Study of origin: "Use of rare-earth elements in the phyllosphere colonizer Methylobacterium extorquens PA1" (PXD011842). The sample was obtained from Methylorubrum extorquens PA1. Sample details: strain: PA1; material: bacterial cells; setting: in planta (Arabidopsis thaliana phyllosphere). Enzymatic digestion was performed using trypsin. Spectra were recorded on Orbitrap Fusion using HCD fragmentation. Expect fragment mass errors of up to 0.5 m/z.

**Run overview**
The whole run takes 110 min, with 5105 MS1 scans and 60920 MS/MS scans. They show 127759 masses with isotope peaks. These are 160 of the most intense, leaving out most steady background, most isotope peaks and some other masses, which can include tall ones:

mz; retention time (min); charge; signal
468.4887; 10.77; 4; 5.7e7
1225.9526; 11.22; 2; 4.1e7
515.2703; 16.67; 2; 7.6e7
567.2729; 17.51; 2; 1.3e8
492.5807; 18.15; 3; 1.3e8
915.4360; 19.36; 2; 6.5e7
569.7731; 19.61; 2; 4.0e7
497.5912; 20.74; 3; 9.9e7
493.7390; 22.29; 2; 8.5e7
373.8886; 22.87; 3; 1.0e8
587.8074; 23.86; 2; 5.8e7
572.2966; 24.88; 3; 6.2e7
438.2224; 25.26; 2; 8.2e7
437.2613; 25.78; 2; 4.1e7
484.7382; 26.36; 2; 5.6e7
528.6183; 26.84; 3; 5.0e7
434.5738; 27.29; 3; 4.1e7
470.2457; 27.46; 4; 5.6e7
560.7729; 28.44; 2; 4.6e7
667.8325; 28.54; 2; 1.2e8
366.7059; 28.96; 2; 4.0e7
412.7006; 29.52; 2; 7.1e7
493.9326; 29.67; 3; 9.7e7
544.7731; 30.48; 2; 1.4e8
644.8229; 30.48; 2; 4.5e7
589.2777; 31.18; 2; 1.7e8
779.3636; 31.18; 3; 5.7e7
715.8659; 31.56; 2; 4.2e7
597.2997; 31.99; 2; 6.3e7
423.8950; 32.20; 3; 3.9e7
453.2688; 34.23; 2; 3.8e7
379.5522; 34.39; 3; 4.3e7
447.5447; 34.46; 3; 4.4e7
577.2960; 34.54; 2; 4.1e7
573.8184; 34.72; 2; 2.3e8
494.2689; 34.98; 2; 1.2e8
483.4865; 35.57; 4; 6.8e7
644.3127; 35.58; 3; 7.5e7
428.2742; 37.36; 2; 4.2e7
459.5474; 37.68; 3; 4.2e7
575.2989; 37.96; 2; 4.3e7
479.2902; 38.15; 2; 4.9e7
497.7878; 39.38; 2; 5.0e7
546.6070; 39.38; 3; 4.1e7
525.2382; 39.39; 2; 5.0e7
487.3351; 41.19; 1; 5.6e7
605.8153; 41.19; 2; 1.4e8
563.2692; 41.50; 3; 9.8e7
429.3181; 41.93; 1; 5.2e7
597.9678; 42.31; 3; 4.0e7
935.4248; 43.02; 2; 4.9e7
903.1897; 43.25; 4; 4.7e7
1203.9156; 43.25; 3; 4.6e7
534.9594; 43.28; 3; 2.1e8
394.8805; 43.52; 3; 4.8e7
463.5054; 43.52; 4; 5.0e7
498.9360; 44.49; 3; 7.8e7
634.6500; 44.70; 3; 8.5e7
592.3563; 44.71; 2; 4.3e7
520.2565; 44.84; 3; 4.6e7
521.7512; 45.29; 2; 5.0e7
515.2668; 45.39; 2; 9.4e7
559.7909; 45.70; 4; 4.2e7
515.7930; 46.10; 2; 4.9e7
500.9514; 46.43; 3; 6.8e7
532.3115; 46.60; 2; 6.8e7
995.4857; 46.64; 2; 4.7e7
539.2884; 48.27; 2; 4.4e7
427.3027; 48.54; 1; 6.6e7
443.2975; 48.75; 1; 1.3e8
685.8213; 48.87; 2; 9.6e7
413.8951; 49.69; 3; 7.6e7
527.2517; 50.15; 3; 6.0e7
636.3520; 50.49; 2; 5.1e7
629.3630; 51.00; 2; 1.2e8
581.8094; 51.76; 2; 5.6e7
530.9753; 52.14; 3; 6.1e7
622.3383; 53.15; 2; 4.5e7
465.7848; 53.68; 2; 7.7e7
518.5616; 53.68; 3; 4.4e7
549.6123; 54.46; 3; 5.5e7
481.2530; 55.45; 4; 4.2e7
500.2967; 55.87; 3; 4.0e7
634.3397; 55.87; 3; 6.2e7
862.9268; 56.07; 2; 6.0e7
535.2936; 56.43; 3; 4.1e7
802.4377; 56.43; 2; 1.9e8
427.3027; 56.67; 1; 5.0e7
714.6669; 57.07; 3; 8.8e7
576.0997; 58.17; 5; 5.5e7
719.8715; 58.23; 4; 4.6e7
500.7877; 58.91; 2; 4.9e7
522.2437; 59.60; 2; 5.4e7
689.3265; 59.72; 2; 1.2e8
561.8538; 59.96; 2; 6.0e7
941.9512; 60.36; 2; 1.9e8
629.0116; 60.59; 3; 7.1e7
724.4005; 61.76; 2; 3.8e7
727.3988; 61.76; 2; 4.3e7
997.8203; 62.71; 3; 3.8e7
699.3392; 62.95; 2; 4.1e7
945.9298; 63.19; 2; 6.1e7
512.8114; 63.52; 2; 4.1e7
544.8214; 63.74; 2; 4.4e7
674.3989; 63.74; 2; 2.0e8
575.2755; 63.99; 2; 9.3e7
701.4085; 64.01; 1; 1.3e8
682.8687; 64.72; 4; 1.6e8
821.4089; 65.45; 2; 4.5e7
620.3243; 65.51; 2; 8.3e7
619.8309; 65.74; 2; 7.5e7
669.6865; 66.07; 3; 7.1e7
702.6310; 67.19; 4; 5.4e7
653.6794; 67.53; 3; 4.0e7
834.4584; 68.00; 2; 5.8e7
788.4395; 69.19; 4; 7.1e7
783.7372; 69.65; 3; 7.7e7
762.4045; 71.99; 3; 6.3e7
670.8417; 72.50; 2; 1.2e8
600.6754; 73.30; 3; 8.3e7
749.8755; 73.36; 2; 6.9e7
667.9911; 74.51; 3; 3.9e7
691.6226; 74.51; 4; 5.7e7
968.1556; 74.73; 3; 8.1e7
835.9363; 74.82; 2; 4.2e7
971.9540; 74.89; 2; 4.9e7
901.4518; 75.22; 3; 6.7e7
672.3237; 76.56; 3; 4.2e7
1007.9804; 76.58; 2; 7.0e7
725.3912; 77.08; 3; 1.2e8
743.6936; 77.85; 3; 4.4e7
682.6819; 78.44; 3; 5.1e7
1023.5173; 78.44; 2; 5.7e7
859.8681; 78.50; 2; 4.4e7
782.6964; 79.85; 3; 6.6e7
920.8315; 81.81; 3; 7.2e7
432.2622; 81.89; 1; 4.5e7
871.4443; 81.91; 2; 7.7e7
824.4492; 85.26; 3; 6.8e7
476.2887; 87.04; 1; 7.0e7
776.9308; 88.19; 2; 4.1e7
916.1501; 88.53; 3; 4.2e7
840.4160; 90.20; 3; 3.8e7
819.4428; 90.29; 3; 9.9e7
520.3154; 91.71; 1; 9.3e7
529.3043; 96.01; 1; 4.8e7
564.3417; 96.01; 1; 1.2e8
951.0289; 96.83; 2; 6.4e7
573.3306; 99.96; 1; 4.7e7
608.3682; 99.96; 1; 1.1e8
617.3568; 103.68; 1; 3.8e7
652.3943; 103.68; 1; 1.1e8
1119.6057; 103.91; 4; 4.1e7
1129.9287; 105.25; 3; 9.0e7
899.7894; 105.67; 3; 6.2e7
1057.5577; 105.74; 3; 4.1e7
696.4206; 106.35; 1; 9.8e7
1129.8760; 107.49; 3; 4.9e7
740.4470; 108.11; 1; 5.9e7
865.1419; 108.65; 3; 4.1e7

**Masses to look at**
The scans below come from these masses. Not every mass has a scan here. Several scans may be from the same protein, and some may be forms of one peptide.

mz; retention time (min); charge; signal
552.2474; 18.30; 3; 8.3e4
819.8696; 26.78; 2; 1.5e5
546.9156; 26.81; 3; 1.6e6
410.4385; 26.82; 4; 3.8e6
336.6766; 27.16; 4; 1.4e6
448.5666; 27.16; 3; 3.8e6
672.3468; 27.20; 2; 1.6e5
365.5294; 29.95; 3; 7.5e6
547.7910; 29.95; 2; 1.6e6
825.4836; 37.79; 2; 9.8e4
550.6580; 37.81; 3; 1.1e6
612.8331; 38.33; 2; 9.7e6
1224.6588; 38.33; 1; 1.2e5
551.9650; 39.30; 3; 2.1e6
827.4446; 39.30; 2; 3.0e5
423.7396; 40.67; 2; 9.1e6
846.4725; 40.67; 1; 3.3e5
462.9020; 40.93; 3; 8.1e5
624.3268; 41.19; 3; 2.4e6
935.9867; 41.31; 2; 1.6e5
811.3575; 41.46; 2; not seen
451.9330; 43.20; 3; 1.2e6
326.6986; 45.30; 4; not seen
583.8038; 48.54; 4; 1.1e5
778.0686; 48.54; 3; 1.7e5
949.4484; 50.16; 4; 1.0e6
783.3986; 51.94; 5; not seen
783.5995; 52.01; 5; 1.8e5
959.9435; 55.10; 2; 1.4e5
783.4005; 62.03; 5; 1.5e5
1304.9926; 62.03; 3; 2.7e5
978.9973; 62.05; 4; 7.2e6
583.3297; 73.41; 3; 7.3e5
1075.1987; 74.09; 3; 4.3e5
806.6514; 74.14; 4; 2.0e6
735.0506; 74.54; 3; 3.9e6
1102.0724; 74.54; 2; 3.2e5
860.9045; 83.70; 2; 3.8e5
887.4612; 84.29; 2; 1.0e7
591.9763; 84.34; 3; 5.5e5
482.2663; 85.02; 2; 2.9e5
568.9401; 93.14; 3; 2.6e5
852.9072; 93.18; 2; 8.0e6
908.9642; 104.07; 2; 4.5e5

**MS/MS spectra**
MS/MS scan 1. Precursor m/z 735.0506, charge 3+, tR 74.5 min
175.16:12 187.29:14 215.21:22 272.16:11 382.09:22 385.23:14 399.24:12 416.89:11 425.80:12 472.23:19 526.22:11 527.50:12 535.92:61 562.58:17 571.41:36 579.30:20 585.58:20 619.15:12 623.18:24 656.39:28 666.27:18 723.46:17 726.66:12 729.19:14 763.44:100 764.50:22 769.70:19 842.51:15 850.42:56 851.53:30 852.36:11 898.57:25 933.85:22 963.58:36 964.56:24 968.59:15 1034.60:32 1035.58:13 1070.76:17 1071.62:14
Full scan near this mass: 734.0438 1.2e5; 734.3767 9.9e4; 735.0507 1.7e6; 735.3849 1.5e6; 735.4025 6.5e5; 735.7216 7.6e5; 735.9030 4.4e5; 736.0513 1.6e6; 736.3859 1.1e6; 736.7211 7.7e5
Call: VDSKGQGGLLDVALSPSFAADR
Confidence: 0.99
From: PQQ-dependent aldose sugar dehydrogenase (Asd), signal peptide (yliI, A0A1P8QND1, Methylorubrum extorquens)
Matched peaks: 175.16: y1, 215.21: b2, 272.16: y2-18, 425.80: y8^2+, 535.92: b11^2+, 579.30: y5, 585.58: b12^2+, 666.27: y6, 763.44: y7, 764.50: y7 M+1, 769.70: b16^2+, 842.51: b9, 850.42: y8, 851.53: y8 M+1, 963.58: y9, 964.56: y9 M+1, 1034.60: y10, 1035.58: y10 M+1, 1070.76: b11, 1071.62: b11 M+1

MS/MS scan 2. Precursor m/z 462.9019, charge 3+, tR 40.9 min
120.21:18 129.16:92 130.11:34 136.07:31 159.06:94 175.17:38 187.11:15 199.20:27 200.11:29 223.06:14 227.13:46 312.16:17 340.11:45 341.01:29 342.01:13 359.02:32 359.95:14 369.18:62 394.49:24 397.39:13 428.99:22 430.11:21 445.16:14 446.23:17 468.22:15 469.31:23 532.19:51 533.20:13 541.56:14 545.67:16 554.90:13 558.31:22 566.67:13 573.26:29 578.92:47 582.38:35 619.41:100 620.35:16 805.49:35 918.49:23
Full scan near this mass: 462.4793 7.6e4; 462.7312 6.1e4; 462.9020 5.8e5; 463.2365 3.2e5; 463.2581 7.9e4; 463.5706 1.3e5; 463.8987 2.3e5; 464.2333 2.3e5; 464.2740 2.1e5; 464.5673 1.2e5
Call: [+43.0058]-AKPEIWSYGHR
Confidence: 0.75
From: PQQ-dependent aldose sugar dehydrogenase (Asd), signal peptide (yliI, A0A1P8QND1, Methylorubrum extorquens), if the peptide is right
Matched peaks: 136.07: immonium Y, 159.06: immonium W, 175.17: y1, 312.16: y2, 340.11: b3, 369.18: y3, 469.31: b4, 532.19: y4, 533.20: y4 M+1, 573.26: y9^2+, 582.38: b5, 619.41: y5, 620.35: y5 M+1, 805.49: y6, 918.49: y7

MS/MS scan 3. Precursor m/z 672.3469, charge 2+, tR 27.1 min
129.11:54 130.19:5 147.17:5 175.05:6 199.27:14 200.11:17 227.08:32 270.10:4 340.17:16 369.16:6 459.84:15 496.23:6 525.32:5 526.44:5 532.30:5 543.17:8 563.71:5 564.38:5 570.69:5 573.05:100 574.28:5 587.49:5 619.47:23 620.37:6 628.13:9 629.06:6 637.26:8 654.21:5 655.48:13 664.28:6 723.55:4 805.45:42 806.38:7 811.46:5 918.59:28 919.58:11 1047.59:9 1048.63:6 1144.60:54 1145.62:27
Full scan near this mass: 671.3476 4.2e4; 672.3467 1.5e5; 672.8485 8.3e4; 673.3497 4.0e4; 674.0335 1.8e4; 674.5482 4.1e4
Call: AKPEIWSYGHR
Confidence: 0.99
From: PQQ-dependent aldose sugar dehydrogenase (Asd), signal peptide (yliI, A0A1P8QND1, Methylorubrum extorquens)
Matched peaks: 175.05: y1, 200.11: b2, 369.16: y3, 459.84: y7^2+, 532.30: y4, 573.05: y9^2+, 619.47: y5, 620.37: y5 M+1, 628.13: y10-18^2+, 805.45: y6, 806.38: y6 M+1, 918.59: y7, 919.58: y7 M+1, 1047.59: y8, 1048.63: y8 M+1, 1144.60: y9, 1145.62: y9 M+1

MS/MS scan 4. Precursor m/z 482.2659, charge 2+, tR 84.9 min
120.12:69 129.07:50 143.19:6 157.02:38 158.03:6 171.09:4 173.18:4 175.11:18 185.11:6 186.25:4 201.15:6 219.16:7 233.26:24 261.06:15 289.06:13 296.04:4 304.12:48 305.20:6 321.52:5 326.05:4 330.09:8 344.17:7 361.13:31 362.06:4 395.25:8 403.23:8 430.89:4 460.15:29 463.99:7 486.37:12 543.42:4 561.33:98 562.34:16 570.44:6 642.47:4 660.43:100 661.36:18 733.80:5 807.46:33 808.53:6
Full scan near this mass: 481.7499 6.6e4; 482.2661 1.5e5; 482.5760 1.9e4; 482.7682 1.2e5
Call: [+43.0058]-LFVTVGER
Confidence: 0.90
From: PQQ-dependent aldose sugar dehydrogenase (Asd), signal peptide (yliI, A0A1P8QND1, Methylorubrum extorquens)
Matched peaks: 120.12: immonium F, 129.07: a1, 157.02: b1, 175.11: y1, 304.12: y2 or b2, 344.17: y3-17, 361.13: y3, 362.06: y3 M+1, 395.25: y7-18^2+, 403.23: b3, 460.15: y4, 486.37: b4-18, 543.42: y5-18, 561.33: y5, 562.34: y5 M+1, 660.43: y6, 661.36: y6 M+1, 807.46: y7, 808.53: y7 M+1

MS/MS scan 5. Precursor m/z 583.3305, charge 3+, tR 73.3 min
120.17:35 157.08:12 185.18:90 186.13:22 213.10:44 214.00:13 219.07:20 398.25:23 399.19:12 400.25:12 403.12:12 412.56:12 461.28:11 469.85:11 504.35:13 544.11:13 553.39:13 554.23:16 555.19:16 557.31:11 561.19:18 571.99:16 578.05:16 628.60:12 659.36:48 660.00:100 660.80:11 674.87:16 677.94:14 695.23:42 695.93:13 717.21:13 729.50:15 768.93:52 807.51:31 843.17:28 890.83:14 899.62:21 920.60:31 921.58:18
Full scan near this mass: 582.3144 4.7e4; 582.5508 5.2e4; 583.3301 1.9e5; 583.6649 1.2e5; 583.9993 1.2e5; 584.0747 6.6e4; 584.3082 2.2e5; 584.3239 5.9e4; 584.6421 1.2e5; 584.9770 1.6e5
Call: LVFAPDGKLFVTVGER
Confidence: 0.99
From: PQQ-dependent aldose sugar dehydrogenase (Asd), signal peptide (yliI, A0A1P8QND1, Methylorubrum extorquens)
Matched peaks: 120.17: immonium F, 157.08: y1-18, 185.18: a2, 213.10: b2, 553.39: y10^2+, 561.19: y5, 659.36: y12^2+, 695.23: y13^2+, 807.51: y7, 920.60: y8, 921.58: y8 M+1

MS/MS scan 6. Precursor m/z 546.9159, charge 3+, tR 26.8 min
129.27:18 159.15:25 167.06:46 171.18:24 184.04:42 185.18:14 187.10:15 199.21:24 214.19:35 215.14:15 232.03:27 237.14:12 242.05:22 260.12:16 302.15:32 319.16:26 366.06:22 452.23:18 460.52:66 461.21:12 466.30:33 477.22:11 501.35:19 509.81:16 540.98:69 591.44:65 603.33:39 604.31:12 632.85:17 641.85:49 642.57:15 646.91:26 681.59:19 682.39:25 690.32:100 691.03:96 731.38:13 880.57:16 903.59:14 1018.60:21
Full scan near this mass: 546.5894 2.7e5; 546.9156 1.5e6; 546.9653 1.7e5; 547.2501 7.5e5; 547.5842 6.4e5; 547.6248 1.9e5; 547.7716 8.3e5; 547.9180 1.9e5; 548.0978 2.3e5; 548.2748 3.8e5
Call: QMPTYDGDKHFGSR
Confidence: 0.99
From: PQQ-dependent aldose sugar dehydrogenase (Asd), signal peptide (yliI, A0A1P8QND1, Methylorubrum extorquens)
Matched peaks: 232.03: a2, 242.05: b2-18, 260.12: b2, 319.16: y3, 452.23: y8^2+, 466.30: y4, 509.81: y9^2+ or b9-18^2+, 540.98: precursor-18^3+, 591.44: y10^2+, 603.33: y5, 632.85: y11-18^2+, 641.85: y11^2+, 681.59: y12-18^2+, 690.32: y12^2+, 731.38: y6, 903.59: y8, 1018.60: y9

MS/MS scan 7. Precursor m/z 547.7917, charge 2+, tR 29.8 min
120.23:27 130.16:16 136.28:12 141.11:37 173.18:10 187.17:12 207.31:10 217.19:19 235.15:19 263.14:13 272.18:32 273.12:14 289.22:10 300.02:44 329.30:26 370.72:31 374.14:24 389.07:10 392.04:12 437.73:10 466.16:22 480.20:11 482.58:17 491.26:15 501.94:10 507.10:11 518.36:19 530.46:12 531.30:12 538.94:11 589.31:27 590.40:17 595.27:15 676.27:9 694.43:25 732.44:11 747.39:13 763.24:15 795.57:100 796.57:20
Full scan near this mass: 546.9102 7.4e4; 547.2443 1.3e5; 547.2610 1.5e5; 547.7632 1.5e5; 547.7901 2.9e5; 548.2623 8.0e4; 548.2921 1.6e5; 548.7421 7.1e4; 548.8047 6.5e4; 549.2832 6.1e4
Call: LWTVEHGPR
Confidence: 0.99
From: PQQ-dependent aldose sugar dehydrogenase (Asd), signal peptide (yliI, A0A1P8QND1, Methylorubrum extorquens)
Matched peaks: 272.18: y2 or a2, 300.02: b2, 329.30: y3, 466.16: y4, 491.26: y8^2+, 538.94: precursor-18^2+, 595.27: y5, 694.43: y6, 795.57: y7, 796.57: y7 M+1

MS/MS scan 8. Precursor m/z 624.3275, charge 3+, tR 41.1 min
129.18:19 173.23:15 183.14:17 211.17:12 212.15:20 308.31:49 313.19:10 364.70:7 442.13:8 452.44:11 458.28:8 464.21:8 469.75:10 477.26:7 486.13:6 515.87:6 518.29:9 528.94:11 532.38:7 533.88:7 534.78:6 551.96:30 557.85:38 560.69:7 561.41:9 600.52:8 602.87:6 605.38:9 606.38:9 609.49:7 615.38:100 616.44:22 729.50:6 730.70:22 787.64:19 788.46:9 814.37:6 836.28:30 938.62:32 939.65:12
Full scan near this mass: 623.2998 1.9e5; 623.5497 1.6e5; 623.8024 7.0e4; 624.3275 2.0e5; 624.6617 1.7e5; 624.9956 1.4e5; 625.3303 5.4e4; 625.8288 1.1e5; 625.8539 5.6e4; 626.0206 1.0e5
Call: EAPNTEYKPLLPNQTR
Confidence: 0.99
From: PQQ-dependent aldose sugar dehydrogenase (Asd), signal peptide (yliI, A0A1P8QND1, Methylorubrum extorquens)
Matched peaks: 173.23: a2, 183.14: b2-18, 308.31: y5^2+, 364.70: y6^2+, 458.28: b8-18^2+, 469.75: y8^2+, 515.87: b9^2+, 518.29: y4, 533.88: y9^2+, 557.85: y14^3+, 615.38: y5, 616.44: y5 M+1, 730.70: y12^2+, 787.64: y13^2+, 836.28: y14^2+, 938.62: y8, 939.65: y8 M+1

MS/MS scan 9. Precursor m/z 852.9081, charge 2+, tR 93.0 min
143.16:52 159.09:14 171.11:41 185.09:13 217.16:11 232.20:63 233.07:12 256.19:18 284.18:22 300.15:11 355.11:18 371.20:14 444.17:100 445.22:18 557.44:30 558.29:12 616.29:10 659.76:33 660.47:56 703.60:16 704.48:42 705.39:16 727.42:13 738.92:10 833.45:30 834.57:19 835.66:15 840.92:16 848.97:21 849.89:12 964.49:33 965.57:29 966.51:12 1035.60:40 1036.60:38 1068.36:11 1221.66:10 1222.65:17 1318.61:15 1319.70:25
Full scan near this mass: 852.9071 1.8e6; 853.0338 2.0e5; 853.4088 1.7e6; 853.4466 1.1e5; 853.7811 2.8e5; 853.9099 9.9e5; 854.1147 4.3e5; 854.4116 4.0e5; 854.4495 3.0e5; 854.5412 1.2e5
Call: GLESPWAMEFLPDGR
Confidence: 0.99
From: PQQ-dependent aldose sugar dehydrogenase (Asd), signal peptide (yliI, A0A1P8QND1, Methylorubrum extorquens)
Matched peaks: 143.16: a2, 159.09: immonium W, 171.11: b2, 232.20: y2, 300.15: b3, 444.17: y4, 445.22: y4 M+1, 557.44: y5, 558.29: y5 M+1, 659.76: y11^2+, 703.60: y12^2+, 704.48: y6, 705.39: y6 M+1, 833.45: y7, 834.57: y7 M+1, 964.49: y8, 1035.60: y9, 1221.66: y10, 1318.61: y11

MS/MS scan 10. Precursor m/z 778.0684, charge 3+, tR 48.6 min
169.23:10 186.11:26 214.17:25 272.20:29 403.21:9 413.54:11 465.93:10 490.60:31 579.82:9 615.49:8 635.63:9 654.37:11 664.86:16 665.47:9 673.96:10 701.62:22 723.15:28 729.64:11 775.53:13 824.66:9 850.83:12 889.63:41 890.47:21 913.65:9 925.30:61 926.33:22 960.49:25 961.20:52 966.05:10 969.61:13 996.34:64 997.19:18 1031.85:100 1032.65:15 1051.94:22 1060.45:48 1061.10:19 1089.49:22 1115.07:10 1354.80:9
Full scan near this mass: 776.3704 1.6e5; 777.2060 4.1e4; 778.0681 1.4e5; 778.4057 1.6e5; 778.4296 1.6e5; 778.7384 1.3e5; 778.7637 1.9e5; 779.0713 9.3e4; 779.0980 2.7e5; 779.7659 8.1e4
Call: NVQAAALDNQGRLWTVEHGPR
Confidence: 0.90
From: PQQ-dependent aldose sugar dehydrogenase (Asd), signal peptide (yliI, A0A1P8QND1, Methylorubrum extorquens)
Matched peaks: 186.11: a2, 214.17: b2, 272.20: y2, 654.37: y11^2+, 775.53: y13^2+, 889.63: y15^2+, 925.30: y16^2+, 960.49: y17^2+, 996.34: y18^2+, 1060.45: y19^2+

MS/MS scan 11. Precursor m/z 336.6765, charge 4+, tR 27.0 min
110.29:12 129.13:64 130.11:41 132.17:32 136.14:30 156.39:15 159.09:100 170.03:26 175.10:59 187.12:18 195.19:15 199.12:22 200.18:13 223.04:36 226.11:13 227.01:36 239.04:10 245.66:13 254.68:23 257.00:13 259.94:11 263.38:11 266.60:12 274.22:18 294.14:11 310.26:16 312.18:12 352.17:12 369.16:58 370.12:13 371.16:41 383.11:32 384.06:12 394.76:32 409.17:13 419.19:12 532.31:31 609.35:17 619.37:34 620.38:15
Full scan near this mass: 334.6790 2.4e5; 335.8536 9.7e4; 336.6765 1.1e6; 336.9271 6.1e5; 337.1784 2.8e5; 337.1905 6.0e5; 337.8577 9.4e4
The same neutral mass as scan 3, at another charge and at about the same time. The peaks in common include scan 3's y1, y3, y4 and y5.
Call: AKPEIWSYGHR
Confidence: 0.99
From: PQQ-dependent aldose sugar dehydrogenase (Asd), signal peptide (yliI, A0A1P8QND1, Methylorubrum extorquens)
Matched peaks: 136.14: immonium Y, 159.09: immonium W, 175.10: y1, 294.14: y2-18, 310.26: y5^2+, 312.18: y2, 352.17: y3-17, 369.16: y3, 370.12: y3 M+1, 409.17: b4-17, 532.31: y4, 619.37: y5, 620.38: y5 M+1

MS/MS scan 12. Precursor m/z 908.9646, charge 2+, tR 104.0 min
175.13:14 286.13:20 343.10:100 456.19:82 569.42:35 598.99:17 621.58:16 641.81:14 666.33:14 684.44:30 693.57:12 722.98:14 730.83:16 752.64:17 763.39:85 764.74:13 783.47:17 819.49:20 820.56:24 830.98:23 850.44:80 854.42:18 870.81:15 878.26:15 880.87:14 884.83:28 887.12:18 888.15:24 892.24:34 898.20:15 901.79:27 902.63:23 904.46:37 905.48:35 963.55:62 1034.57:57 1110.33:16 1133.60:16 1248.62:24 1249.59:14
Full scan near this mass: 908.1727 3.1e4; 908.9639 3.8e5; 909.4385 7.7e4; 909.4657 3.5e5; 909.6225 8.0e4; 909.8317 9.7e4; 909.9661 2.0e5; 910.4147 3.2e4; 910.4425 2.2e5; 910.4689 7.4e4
Compared with scan 1, the neutral mass is about 386.22 Da lighter. Shared peaks include scan 1's y1, y7, y8, y9 and y10. Moved by the same mass: scan 1's b9 to 456.19 (b5 here), b11 to 684.44 (b7 here).
Call: [+43.0058]-GQGGLLDVALSPSFAADR
Confidence: 0.90
From: PQQ-dependent aldose sugar dehydrogenase (Asd), signal peptide (yliI, A0A1P8QND1, Methylorubrum extorquens)
Matched peaks: 175.13: y1, 286.13: b3, 343.10: b4, 456.19: b5, 569.42: b6, 666.33: y6 or b7-18, 684.44: b7, 763.39: y7, 783.47: b8, 850.44: y8, 854.42: b9, 963.55: y9, 1034.57: y10, 1133.60: y11, 1248.62: y12, 1249.59: y12 M+1

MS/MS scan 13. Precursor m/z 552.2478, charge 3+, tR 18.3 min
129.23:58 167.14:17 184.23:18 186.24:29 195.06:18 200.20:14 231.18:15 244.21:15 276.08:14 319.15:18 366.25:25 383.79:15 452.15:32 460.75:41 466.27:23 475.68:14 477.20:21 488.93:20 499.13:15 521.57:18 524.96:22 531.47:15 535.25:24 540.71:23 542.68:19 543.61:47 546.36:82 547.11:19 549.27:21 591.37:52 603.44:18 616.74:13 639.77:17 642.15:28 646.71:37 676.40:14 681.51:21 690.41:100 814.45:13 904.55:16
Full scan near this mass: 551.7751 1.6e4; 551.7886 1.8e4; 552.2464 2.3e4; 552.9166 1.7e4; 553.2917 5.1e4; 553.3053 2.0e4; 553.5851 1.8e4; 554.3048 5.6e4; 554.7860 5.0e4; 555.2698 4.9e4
Compared with scan 6, this peptide measures about 16.00 Da heavier. Shared peaks include that scan's y3, y4, y5, y8^2+, y10^2+, y11^2+ and y12^2+. Moved by the same mass: that scan's b2 to 276.08.
Call: QM[+15.9949]PTYDGDKHFGSR
Confidence: 0.99
From: PQQ-dependent aldose sugar dehydrogenase (Asd), signal peptide (yliI, A0A1P8QND1, Methylorubrum extorquens)
Matched peaks: 244.21: y2-18, 276.08: b2, 319.15: y3, 366.25: y6^2+, 452.15: y8^2+, 460.75: y12^3+, 466.27: y4, 546.36: precursor-18^3+, 591.37: y10^2+, 603.44: y5, 642.15: y11^2+, 681.51: y12-18^2+, 690.41: y12^2+

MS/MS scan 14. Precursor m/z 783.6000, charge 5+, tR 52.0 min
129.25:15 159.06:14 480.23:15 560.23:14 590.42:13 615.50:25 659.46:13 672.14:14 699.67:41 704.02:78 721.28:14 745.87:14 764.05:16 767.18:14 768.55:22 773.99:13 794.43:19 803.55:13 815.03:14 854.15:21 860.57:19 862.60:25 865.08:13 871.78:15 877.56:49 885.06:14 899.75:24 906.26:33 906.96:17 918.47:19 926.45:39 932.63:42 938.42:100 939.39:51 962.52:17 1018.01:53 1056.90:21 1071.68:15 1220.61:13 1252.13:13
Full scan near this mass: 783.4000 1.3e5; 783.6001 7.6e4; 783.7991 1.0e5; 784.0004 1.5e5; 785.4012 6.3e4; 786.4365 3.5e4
Call: IEGESFQAPAAPSAGTSIAEKEAPNTEYKPLLPNQTR isolated at M+1
Confidence: 0.60
From: PQQ-dependent aldose sugar dehydrogenase (Asd), signal peptide (yliI, A0A1P8QND1, Methylorubrum extorquens), if the peptide is right
Matched peaks: 615.50: y5, 862.60: b8, 871.78: y15^2+, 906.26: y25^3+, 938.42: y26^3+ or y8, 1018.01: y29^3+

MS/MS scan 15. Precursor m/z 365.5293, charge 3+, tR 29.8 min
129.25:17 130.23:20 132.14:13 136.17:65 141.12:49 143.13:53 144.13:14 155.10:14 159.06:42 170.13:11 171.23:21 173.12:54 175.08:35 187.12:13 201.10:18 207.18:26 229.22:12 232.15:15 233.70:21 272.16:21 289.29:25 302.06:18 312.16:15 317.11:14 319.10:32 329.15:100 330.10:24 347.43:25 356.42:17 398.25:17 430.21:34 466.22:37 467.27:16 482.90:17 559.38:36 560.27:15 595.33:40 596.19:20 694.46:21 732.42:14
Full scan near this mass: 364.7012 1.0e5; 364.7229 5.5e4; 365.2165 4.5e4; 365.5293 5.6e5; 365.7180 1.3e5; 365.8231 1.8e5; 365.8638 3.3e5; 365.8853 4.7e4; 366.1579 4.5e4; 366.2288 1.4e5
Same neutral mass as scan 7, at another charge and at about the same time. Recurring here: that scan's y3, y4, y5 and y6.
Call: LWTVEHGPR
Confidence: 0.99
From: PQQ-dependent aldose sugar dehydrogenase (Asd), signal peptide (yliI, A0A1P8QND1, Methylorubrum extorquens)
Matched peaks: 159.06: immonium W, 175.08: y1, 233.70: y4^2+, 272.16: y2, 289.29: y5-18^2+, 312.16: y3-17, 329.15: y3, 398.25: y7^2+, 466.22: y4, 467.27: y4 M+1, 595.33: y5, 596.19: y5 M+1, 694.46: y6

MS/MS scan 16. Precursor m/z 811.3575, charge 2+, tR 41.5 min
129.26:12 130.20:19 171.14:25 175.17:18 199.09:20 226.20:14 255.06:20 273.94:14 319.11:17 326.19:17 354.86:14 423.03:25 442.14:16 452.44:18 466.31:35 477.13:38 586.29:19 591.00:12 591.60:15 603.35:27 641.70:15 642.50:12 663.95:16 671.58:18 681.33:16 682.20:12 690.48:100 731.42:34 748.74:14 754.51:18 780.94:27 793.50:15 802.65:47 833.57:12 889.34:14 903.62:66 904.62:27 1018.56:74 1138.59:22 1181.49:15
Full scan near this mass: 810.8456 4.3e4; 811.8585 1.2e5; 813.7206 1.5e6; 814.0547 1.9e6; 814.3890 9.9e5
Against scan 6, the neutral mass is about 17.03 Da lighter. Recurring here: scan 6's y4, y5, y6, y8, y8^2+, y9, y10^2+ and y12^2+.
Call: [-17.0265]-QMPTYDGDKHFGSR
Confidence: 0.99
From: PQQ-dependent aldose sugar dehydrogenase (Asd), signal peptide (yliI, A0A1P8QND1, Methylorubrum extorquens)
Matched peaks: 175.17: y1, 226.20: b2-17, 319.11: y3, 452.44: y8^2+, 466.31: y4, 586.29: b5-18 or y5-17, 591.60: y10^2+, 603.35: y5, 690.48: y12^2+, 731.42: y6, 802.65: precursor-18^2+, 903.62: y8, 904.62: y8 M+1, 1018.56: y9, 1138.59: b10-18, 1181.49: y10

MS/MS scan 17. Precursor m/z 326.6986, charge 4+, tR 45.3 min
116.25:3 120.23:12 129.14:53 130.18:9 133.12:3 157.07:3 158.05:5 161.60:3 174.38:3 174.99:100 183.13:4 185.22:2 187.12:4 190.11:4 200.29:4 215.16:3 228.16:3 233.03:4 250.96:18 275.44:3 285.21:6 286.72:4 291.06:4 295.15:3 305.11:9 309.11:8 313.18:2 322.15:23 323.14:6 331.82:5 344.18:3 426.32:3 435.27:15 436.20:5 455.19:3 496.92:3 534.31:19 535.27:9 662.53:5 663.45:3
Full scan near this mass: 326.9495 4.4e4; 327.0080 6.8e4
Call: AKLDDVKVIFR
Confidence: 0.99
From: PQQ-dependent aldose sugar dehydrogenase (Asd), signal peptide (yliI, A0A1P8QND1, Methylorubrum extorquens)
Matched peaks: 120.23: immonium F, 174.99: y1, 183.13: b2-17, 200.29: b2, 285.21: a3, 295.15: b3-18, 305.11: y2-17, 313.18: b3, 322.15: y2, 331.82: y5^2+, 435.27: y3, 436.20: y3 M+1, 534.31: y4, 662.53: y5, 663.45: y5 M+1

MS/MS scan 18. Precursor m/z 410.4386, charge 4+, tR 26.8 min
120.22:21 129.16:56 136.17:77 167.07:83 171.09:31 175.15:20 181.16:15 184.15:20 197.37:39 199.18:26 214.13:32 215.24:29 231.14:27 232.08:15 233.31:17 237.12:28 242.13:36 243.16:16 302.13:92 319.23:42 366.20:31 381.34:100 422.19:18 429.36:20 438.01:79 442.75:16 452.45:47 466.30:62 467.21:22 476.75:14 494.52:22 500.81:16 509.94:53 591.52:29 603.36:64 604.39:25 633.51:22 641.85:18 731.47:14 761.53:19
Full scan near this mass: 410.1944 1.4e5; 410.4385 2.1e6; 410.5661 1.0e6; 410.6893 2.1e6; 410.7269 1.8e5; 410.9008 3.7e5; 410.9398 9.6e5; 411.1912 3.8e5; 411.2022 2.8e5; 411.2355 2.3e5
The same neutral mass as scan 6, in a different charge state and at about the same time. The peaks in common include scan 6's y3, y4, y5, y6, y8^2+, y10^2+ and y11^2+.
Call: QMPTYDGDKHFGSR
Confidence: 0.99
From: PQQ-dependent aldose sugar dehydrogenase (Asd), signal peptide (yliI, A0A1P8QND1, Methylorubrum extorquens)
Matched peaks: 120.22: immonium F, 136.17: immonium Y, 175.15: y1, 242.13: b2-18, 319.23: y3, 366.20: y6^2+, 452.45: y8^2+, 466.30: y4, 467.21: y4 M+1, 500.81: y9-18^2+, 509.94: y9^2+, 591.52: y10^2+, 603.36: y5, 604.39: y5 M+1, 641.85: y11^2+, 731.47: y6

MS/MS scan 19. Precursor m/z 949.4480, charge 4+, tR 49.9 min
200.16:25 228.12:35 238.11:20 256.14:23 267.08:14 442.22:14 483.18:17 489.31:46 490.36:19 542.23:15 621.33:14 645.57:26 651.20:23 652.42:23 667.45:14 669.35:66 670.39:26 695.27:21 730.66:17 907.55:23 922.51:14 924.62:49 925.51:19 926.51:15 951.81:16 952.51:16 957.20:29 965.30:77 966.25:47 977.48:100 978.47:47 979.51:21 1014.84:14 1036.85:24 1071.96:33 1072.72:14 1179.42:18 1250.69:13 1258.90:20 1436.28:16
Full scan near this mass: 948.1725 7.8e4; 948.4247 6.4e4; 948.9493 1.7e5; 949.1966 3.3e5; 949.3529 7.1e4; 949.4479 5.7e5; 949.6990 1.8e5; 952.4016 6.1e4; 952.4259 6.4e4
Call: TEHDPANAAADANGNVKLPNVNMLVEM[+15.9949]ADMREANR
Confidence: 0.55
Competing matches: TEHDPANAAADANGNVKLPNVNMLVEMADM[+15.9949]REANR (0.15); TEHDPANAAADANGNVKLPNVNM[+15.9949]LVEMADMREANR (0.05)
These differ only in where the modification sits.
From: Flagellar basal-body rod protein FlgC (flgC, A0A1S1P4Q8, Methylorubrum extorquens), if the peptide is right
Matched peaks for the leading candidate: 483.18: b4, 489.31: y4, 490.36: y4 M+1, 645.57: y5, 651.20: b6, 669.35: y11^2+ or y17^3+, 907.55: b9

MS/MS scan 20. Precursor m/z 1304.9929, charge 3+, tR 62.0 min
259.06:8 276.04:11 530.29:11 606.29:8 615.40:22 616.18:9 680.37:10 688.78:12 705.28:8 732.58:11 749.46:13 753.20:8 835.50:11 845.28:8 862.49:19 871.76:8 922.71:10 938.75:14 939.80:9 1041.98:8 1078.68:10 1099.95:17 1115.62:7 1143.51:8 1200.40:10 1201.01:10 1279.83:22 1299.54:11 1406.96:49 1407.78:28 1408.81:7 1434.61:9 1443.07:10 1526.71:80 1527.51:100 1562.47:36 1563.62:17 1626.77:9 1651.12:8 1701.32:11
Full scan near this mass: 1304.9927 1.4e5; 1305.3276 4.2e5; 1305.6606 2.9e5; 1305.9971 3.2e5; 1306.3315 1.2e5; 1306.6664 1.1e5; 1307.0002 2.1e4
Call: IEGESFQAPAAPSAGTSIAEKEAPNTEYKPLLPNQTR
Confidence: 0.90
From: PQQ-dependent aldose sugar dehydrogenase (Asd), signal peptide (yliI, A0A1P8QND1, Methylorubrum extorquens)
Matched peaks: 276.04: y2, 615.40: y5, 680.37: y11^2+, 862.49: b8, 871.76: y15^2+, 938.75: y8, 939.80: y8 M+1, 1041.98: y30^3+, 1099.95: y19^2+, 1200.40: y21^2+, 1406.96: y26^2+, 1526.71: y29^2+

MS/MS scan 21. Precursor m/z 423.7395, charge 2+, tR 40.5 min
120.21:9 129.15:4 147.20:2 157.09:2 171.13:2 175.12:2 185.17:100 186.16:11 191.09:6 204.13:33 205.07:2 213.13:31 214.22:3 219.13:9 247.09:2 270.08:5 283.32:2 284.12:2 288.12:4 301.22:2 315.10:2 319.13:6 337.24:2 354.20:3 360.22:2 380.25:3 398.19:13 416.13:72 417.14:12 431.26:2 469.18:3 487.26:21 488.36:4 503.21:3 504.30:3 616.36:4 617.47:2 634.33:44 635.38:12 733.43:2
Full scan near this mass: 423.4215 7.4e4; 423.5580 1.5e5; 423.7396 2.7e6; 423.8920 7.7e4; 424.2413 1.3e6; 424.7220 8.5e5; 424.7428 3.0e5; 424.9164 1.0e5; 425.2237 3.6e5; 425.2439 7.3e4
Call: LVFAPDGK
Confidence: 0.99
From: PQQ-dependent aldose sugar dehydrogenase (Asd), signal peptide (yliI, A0A1P8QND1, Methylorubrum extorquens)
Matched peaks: 120.21: immonium F, 129.15: y1-18, 185.17: a2, 204.13: y2, 213.13: b2, 301.22: y3-18, 319.13: y3, 360.22: b3, 398.19: y4-18, 416.13: y4, 417.14: y4 M+1, 431.26: b4, 469.18: y5-18, 487.26: y5, 488.36: y5 M+1, 616.36: y6-18, 617.47: y6-18 M+1, 634.33: y6, 635.38: y6 M+1, 733.43: y7

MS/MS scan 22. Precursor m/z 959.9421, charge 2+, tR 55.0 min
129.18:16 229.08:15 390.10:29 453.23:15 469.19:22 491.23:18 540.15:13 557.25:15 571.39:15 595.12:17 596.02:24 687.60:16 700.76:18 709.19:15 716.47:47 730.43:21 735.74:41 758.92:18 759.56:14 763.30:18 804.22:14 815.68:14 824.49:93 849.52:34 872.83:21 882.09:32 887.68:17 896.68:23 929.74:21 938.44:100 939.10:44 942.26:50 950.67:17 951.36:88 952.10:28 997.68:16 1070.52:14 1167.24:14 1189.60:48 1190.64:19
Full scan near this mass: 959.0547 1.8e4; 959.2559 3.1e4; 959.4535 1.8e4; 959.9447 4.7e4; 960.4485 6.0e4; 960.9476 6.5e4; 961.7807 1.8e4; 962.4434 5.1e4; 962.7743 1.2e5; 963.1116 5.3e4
Call: [+43.0058]-IDTDGNAPKDNPFTGGEK
Confidence: 0.75
From: PQQ-dependent aldose sugar dehydrogenase (Asd), signal peptide (yliI, A0A1P8QND1, Methylorubrum extorquens), if the peptide is right
Matched peaks: 129.18: a1 or y1-18, 390.10: y4, 491.23: y5, 716.47: y14^2+, 730.43: b7, 735.74: y7, 815.68: y16-18^2+, 824.49: y16^2+, 849.52: y8, 882.09: y17^2+, 938.44: b9-17, 951.36: precursor-18^2+, 1070.52: b10, 1189.60: y11, 1190.64: y11 M+1

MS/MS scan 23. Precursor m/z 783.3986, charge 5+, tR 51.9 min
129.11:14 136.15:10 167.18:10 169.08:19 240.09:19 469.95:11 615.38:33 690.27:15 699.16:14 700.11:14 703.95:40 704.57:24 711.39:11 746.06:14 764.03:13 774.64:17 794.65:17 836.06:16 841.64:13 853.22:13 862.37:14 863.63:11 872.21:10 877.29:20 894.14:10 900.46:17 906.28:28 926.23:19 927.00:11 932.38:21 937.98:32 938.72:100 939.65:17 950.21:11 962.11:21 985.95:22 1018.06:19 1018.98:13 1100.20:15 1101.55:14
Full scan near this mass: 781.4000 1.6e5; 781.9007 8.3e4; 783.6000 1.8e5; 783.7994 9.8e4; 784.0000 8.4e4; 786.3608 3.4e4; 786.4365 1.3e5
Same neutral mass as scan 20, at another charge, but 10 min earlier. The peaks in common include that scan's b8, y5, y8 and y19^2+.
Call: IEGESFQAPAAPSAGTSIAEKEAPNTEYKPLLPNQTR
Confidence: 0.90
From: PQQ-dependent aldose sugar dehydrogenase (Asd), signal peptide (yliI, A0A1P8QND1, Methylorubrum extorquens)
Matched peaks: 136.15: immonium Y, 469.95: y8^2+, 615.38: y5, 711.39: y6-17, 836.06: y14^2+, 841.64: y7, 853.22: y23^3+, 862.37: b8, 938.72: y8, 939.65: y8 M+1, 962.11: y27^3+, 1018.06: y29^3+, 1100.20: y19^2+, 1101.55: b11

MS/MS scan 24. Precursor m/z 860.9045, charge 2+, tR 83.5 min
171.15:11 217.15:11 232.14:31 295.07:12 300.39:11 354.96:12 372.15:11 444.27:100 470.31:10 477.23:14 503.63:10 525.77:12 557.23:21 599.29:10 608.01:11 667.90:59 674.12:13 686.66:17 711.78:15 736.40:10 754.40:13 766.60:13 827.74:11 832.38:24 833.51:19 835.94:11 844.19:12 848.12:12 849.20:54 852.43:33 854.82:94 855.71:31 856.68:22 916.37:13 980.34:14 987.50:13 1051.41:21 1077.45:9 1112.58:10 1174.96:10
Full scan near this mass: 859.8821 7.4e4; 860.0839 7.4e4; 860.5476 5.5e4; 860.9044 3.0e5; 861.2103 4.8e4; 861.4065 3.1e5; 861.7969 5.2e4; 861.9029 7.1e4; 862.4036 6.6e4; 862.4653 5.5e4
Compared with scan 9, this peptide measures about 15.99 Da heavier. Recurring here: scan 9's b2, y2, y4 and y5. Shifted by that mass, divided by the ion's charge: scan 9's y8 to 980.34, y9 to 1051.41, y11^2+ to 667.90.
Call: GLESPWAM[+15.9949]EFLPDGR
Confidence: 0.99
From: PQQ-dependent aldose sugar dehydrogenase (Asd), signal peptide (yliI, A0A1P8QND1, Methylorubrum extorquens)
Matched peaks: 171.15: b2, 232.14: y2, 444.27: y4, 557.23: y5, 667.90: y11^2+, 832.38: y14^2+, 980.34: y8, 1051.41: y9

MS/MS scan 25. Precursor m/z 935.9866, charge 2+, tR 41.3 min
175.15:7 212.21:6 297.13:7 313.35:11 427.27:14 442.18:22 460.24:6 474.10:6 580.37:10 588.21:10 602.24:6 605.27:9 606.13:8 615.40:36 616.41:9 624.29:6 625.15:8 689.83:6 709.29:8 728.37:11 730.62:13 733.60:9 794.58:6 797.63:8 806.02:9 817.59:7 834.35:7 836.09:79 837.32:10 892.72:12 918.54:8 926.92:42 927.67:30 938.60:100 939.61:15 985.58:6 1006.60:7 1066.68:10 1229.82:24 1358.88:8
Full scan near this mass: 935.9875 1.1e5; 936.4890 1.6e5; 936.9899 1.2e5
Same neutral mass as scan 8, in a different charge state and at about the same time. Recurring here: scan 8's y5, y8, y12^2+ and y14^2+.
Call: EAPNTEYKPLLPNQTR
Confidence: 0.99
From: PQQ-dependent aldose sugar dehydrogenase (Asd), signal peptide (yliI, A0A1P8QND1, Methylorubrum extorquens)
Matched peaks: 175.15: y1, 615.40: y5, 616.41: y5 M+1, 624.29: b6-18, 728.37: y6, 730.62: y12^2+, 836.09: y14^2+, 926.92: precursor-18^2+, 938.60: y8, 939.61: y8 M+1, 1066.68: y9, 1229.82: y10, 1358.88: y11

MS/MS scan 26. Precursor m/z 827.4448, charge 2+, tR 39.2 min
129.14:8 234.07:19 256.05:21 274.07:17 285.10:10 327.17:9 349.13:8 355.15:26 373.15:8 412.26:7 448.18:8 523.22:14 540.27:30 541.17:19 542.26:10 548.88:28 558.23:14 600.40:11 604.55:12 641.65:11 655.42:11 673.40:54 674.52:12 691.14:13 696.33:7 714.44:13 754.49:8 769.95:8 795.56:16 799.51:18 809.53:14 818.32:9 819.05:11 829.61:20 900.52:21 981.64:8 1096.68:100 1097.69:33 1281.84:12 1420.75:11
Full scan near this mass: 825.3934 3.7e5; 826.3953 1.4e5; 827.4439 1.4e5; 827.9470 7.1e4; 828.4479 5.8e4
Call: DGTVGQPVAGVPKVDSK
Confidence: 0.99
From: PQQ-dependent aldose sugar dehydrogenase (Asd), signal peptide (yliI, A0A1P8QND1, Methylorubrum extorquens)
Matched peaks: 129.14: y1-18, 234.07: y2, 256.05: b3-18, 274.07: b3, 349.13: y3, 355.15: b4-18, 373.15: b4, 412.26: b5-18, 448.18: y4, 540.27: b6-18, 548.88: y11^2+, 558.23: b6, 641.65: y13^2+, 655.42: b7 or y6-18, 673.40: y6, 674.52: y6 M+1, 691.14: y14^2+, 769.95: y16^2+, 818.32: precursor-18^2+, 829.61: y8, 900.52: y9, 1096.68: y11, 1097.69: y11 M+1, 1281.84: y13, 1420.75: b15

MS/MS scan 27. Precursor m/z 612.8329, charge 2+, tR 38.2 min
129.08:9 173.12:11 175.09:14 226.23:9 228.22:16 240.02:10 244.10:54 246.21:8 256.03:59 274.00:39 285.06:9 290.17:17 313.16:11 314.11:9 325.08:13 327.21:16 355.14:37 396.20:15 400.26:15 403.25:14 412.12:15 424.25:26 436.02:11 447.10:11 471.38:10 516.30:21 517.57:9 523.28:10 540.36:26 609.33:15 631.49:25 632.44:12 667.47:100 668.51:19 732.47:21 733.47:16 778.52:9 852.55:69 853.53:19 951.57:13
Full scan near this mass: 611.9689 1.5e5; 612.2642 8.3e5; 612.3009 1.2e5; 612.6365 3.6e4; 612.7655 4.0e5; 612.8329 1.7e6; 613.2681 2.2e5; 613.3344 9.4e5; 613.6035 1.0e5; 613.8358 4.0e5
Against scan 26, the neutral mass is about 429.22 Da lighter. Recurring here: that scan's b3. Shifted by that mass: that scan's y6 to 244.10 (y2 here), y8 to 400.26 (y4 here), y9 to 471.38 (y5 here), y11 to 667.47 (y7 here), y13 to 852.55 (y9 here).
Call: DGTVGQPVAGVPK
Confidence: 0.99
From: PQQ-dependent aldose sugar dehydrogenase (Asd), signal peptide (yliI, A0A1P8QND1, Methylorubrum extorquens)
Matched peaks: 129.08: y1-18, 173.12: b2, 226.23: y2-18, 244.10: y2, 246.21: a3, 256.03: b3-18, 274.00: b3, 355.14: b4-18, 400.26: y4, 412.12: b5-18, 471.38: y5, 667.47: y7, 668.51: y7 M+1, 852.55: y9, 853.53: y9 M+1, 951.57: y10

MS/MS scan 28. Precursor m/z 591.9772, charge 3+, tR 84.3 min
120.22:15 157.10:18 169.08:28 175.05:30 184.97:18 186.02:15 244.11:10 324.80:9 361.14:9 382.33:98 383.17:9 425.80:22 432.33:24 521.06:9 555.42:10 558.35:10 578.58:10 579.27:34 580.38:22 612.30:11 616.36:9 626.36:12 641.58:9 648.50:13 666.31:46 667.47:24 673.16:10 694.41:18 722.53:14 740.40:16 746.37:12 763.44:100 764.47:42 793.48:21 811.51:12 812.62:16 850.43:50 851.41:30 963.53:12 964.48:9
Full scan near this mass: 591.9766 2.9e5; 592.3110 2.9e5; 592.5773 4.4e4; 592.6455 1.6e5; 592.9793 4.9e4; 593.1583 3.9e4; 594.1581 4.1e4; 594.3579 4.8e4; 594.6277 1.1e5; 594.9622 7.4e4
Relative to scan 12, the neutral mass is about 43.00 Da lighter. The peaks in common include that scan's y1, y7, y8 and y9. Moved by the same mass: scan 12's b8 to 740.40, b9 to 811.51.
Call: GQGGLLDVALSPSFAADR
Confidence: 0.99
From: PQQ-dependent aldose sugar dehydrogenase (Asd), signal peptide (yliI, A0A1P8QND1, Methylorubrum extorquens)
Matched peaks: 120.22: immonium F, 157.10: y1-18, 169.08: b2-17, 175.05: y1, 361.14: y3, 382.33: y7^2+, 425.80: y8^2+, 432.33: y4, 558.35: y11-18^2+, 579.27: y5, 666.31: y6, 667.47: y6 M+1, 740.40: b8, 746.37: y7-17, 763.44: y7, 764.47: y7 M+1, 793.48: b9-18, 811.51: b9, 850.43: y8, 851.41: y8 M+1, 963.53: y9, 964.48: y9 M+1

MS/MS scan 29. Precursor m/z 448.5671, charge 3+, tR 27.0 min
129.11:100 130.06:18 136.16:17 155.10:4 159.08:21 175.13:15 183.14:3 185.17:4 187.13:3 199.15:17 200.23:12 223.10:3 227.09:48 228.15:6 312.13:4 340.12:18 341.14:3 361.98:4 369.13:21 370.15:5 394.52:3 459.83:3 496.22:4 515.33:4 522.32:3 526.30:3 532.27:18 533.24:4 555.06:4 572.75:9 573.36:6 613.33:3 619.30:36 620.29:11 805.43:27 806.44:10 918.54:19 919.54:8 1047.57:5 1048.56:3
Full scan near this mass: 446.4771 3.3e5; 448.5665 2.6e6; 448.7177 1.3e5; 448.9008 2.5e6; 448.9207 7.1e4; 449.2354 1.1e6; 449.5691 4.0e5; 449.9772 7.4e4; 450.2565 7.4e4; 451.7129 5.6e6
Same neutral mass as scan 3, at another charge and at about the same time. Recurring here: scan 3's y3, y4, y5, y6, y7, y7^2+, y8 and y9^2+.
Call: AKPEIWSYGHR
Confidence: 0.99
From: PQQ-dependent aldose sugar dehydrogenase (Asd), signal peptide (yliI, A0A1P8QND1, Methylorubrum extorquens)
Matched peaks: 136.16: immonium Y, 159.08: immonium W, 175.13: y1, 183.14: b2-17, 185.17: y3^2+, 312.13: y2, 369.13: y3, 370.15: y3 M+1, 459.83: y7^2+, 522.32: b5-17, 532.27: y4, 533.24: y4 M+1, 572.75: y9^2+, 619.30: y5, 620.29: y5 M+1, 805.43: y6, 806.44: y6 M+1, 918.54: y7, 919.54: y7 M+1, 1047.57: y8, 1048.56: y8 M+1

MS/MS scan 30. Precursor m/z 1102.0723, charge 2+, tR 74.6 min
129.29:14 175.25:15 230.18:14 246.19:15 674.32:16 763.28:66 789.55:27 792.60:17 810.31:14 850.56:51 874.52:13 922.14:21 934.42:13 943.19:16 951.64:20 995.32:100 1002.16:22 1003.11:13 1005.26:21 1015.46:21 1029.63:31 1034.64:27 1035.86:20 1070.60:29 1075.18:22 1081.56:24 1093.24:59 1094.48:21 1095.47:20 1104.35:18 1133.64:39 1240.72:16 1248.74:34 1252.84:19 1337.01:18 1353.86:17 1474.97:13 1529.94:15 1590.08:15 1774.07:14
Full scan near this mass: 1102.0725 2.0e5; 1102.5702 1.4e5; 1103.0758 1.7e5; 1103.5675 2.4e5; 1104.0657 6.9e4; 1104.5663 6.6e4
Same neutral mass as scan 1, in a different charge state and at about the same time. Shared peaks include scan 1's b11, y1, y7, y8 and y10.
Call: VDSKGQGGLLDVALSPSFAADR
Confidence: 0.99
From: PQQ-dependent aldose sugar dehydrogenase (Asd), signal peptide (yliI, A0A1P8QND1, Methylorubrum extorquens)
Matched peaks: 175.25: y1, 763.28: y7, 850.56: y8, 922.14: b19^2+, 951.64: y19^2+, 995.32: y20^2+, 1034.64: y10, 1070.60: b11, 1093.24: precursor-18^2+, 1133.64: y11, 1240.72: b13, 1248.74: y12, 1353.86: b14, 1474.97: y14, 1774.07: y18

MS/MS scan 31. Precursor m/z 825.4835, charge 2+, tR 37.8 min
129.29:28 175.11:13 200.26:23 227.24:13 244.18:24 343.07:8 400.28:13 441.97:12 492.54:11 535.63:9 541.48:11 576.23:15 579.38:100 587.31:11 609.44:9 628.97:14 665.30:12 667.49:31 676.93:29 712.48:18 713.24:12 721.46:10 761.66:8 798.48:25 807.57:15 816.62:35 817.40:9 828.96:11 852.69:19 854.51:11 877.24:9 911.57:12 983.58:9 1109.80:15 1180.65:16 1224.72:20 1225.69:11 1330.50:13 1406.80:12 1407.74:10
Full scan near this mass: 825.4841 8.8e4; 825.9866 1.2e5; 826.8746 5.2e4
Against scan 27, the neutral mass is about 425.30 Da heavier. Recurring here: scan 27's y2, y4, y7 and y9.
Call: LIAKDGTVGQPVAGVPK
Confidence: 0.99
From: PQQ-dependent aldose sugar dehydrogenase (Asd), signal peptide (yliI, A0A1P8QND1, Methylorubrum extorquens)
Matched peaks: 227.24: b2, 244.18: y2, 400.28: y4, 492.54: b10^2+, 541.48: b5, 667.49: y7, 676.93: y14^2+, 712.48: y15^2+, 798.48: b8, 816.62: precursor-18^2+, 852.69: y9, 983.58: b10, 1109.80: y12, 1224.72: y13, 1225.69: y13 M+1, 1406.80: b15 or y15-17

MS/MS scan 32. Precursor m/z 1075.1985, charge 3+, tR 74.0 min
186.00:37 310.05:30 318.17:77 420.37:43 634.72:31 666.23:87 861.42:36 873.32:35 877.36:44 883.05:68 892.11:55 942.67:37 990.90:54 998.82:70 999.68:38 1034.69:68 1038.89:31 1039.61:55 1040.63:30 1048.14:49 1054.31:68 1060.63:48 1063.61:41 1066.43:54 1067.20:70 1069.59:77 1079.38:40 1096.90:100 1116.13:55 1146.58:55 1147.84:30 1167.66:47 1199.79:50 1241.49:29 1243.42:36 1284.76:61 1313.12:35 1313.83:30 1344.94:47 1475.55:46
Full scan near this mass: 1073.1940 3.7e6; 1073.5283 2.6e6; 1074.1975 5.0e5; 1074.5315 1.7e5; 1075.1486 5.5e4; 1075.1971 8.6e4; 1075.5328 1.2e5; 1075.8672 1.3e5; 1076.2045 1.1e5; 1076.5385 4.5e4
Call: GGDELNRPRPGLNYGWPVVTYGIEYSGEK
Confidence: 0.90
From: PQQ-dependent aldose sugar dehydrogenase (Asd), signal peptide (yliI, A0A1P8QND1, Methylorubrum extorquens)
Matched peaks: 420.37: y4, 892.11: b16^2+, 1039.61: b19^2+, 1066.43: y19^2+, 1069.59: precursor-18^3+, 1146.58: y10, 1241.49: y22^2+, 1344.94: y12

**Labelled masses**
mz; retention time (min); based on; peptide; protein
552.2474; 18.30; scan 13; QM[+15.9949]PTYDGDKHFGSR; yliI
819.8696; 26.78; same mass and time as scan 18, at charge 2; QMPTYDGDKHFGSR; yliI
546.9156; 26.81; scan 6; QMPTYDGDKHFGSR; yliI
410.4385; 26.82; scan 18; QMPTYDGDKHFGSR; yliI
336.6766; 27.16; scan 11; AKPEIWSYGHR; yliI
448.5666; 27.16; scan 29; AKPEIWSYGHR; yliI
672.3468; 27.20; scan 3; AKPEIWSYGHR; yliI
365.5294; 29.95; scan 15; LWTVEHGPR; yliI
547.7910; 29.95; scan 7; LWTVEHGPR; yliI
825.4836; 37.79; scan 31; LIAKDGTVGQPVAGVPK; yliI
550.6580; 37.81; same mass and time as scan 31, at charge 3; LIAKDGTVGQPVAGVPK; yliI
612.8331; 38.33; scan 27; DGTVGQPVAGVPK; yliI
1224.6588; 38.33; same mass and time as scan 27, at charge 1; DGTVGQPVAGVPK; yliI
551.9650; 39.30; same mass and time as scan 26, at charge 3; DGTVGQPVAGVPKVDSK; yliI
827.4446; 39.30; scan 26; DGTVGQPVAGVPKVDSK; yliI
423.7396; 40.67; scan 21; LVFAPDGK; yliI
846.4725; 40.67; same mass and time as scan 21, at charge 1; LVFAPDGK; yliI
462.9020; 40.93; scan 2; [+43.0058]-AKPEIWSYGHR (uncertain); yliI, if the peptide is right
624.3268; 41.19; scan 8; EAPNTEYKPLLPNQTR; yliI
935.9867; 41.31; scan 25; EAPNTEYKPLLPNQTR; yliI
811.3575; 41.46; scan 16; [-17.0265]-QMPTYDGDKHFGSR; yliI
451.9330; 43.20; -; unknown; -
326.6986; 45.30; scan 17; AKLDDVKVIFR; yliI
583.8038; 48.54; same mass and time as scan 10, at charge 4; NVQAAALDNQGRLWTVEHGPR; yliI
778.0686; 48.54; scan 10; NVQAAALDNQGRLWTVEHGPR; yliI
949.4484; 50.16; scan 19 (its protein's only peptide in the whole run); TEHDPANAAADANGNVKLPNVNMLVEM[+15.9949]ADMREANR (uncertain); flgC, if the peptide is right (rests on one peptide)
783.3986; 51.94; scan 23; IEGESFQAPAAPSAGTSIAEKEAPNTEYKPLLPNQTR; yliI
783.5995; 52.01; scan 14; IEGESFQAPAAPSAGTSIAEKEAPNTEYKPLLPNQTR isolated at M+1 (uncertain); yliI, if the peptide is right
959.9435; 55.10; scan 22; [+43.0058]-IDTDGNAPKDNPFTGGEK (uncertain); yliI, if the peptide is right
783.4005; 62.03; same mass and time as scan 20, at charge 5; IEGESFQAPAAPSAGTSIAEKEAPNTEYKPLLPNQTR; yliI
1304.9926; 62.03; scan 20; IEGESFQAPAAPSAGTSIAEKEAPNTEYKPLLPNQTR; yliI
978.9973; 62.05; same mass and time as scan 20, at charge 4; IEGESFQAPAAPSAGTSIAEKEAPNTEYKPLLPNQTR; yliI
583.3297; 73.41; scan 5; LVFAPDGKLFVTVGER; yliI
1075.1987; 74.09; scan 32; GGDELNRPRPGLNYGWPVVTYGIEYSGEK; yliI
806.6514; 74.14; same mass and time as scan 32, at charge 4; GGDELNRPRPGLNYGWPVVTYGIEYSGEK; yliI
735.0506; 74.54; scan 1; VDSKGQGGLLDVALSPSFAADR; yliI
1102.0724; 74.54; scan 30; VDSKGQGGLLDVALSPSFAADR; yliI
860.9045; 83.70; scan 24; GLESPWAM[+15.9949]EFLPDGR; yliI
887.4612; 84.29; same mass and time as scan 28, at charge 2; GQGGLLDVALSPSFAADR; yliI
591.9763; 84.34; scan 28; GQGGLLDVALSPSFAADR; yliI
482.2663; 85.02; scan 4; [+43.0058]-LFVTVGER; yliI
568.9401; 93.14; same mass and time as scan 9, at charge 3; GLESPWAMEFLPDGR; yliI
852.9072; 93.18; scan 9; GLESPWAMEFLPDGR; yliI
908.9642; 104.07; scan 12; [+43.0058]-GQGGLLDVALSPSFAADR; yliI

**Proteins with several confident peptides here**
- Scans 1, 3, 4, 5, 6, 7, 8, 9, 10, 11, 12, 13, 15, 16, 17, 18, 20, 21, 23, 24, 25, 26, 27, 28, 29, 30, 31 and 32: 17 peptides of PQQ-dependent aldose sugar dehydrogenase (Asd), signal peptide (yliI, A0A1P8QND1, Methylorubrum extorquens). These scans cover residues 36-72, 90-104, 116-154, 184-224 and 264-324 of its 428 residues. Scans 2, 14 and 22 may belong here too.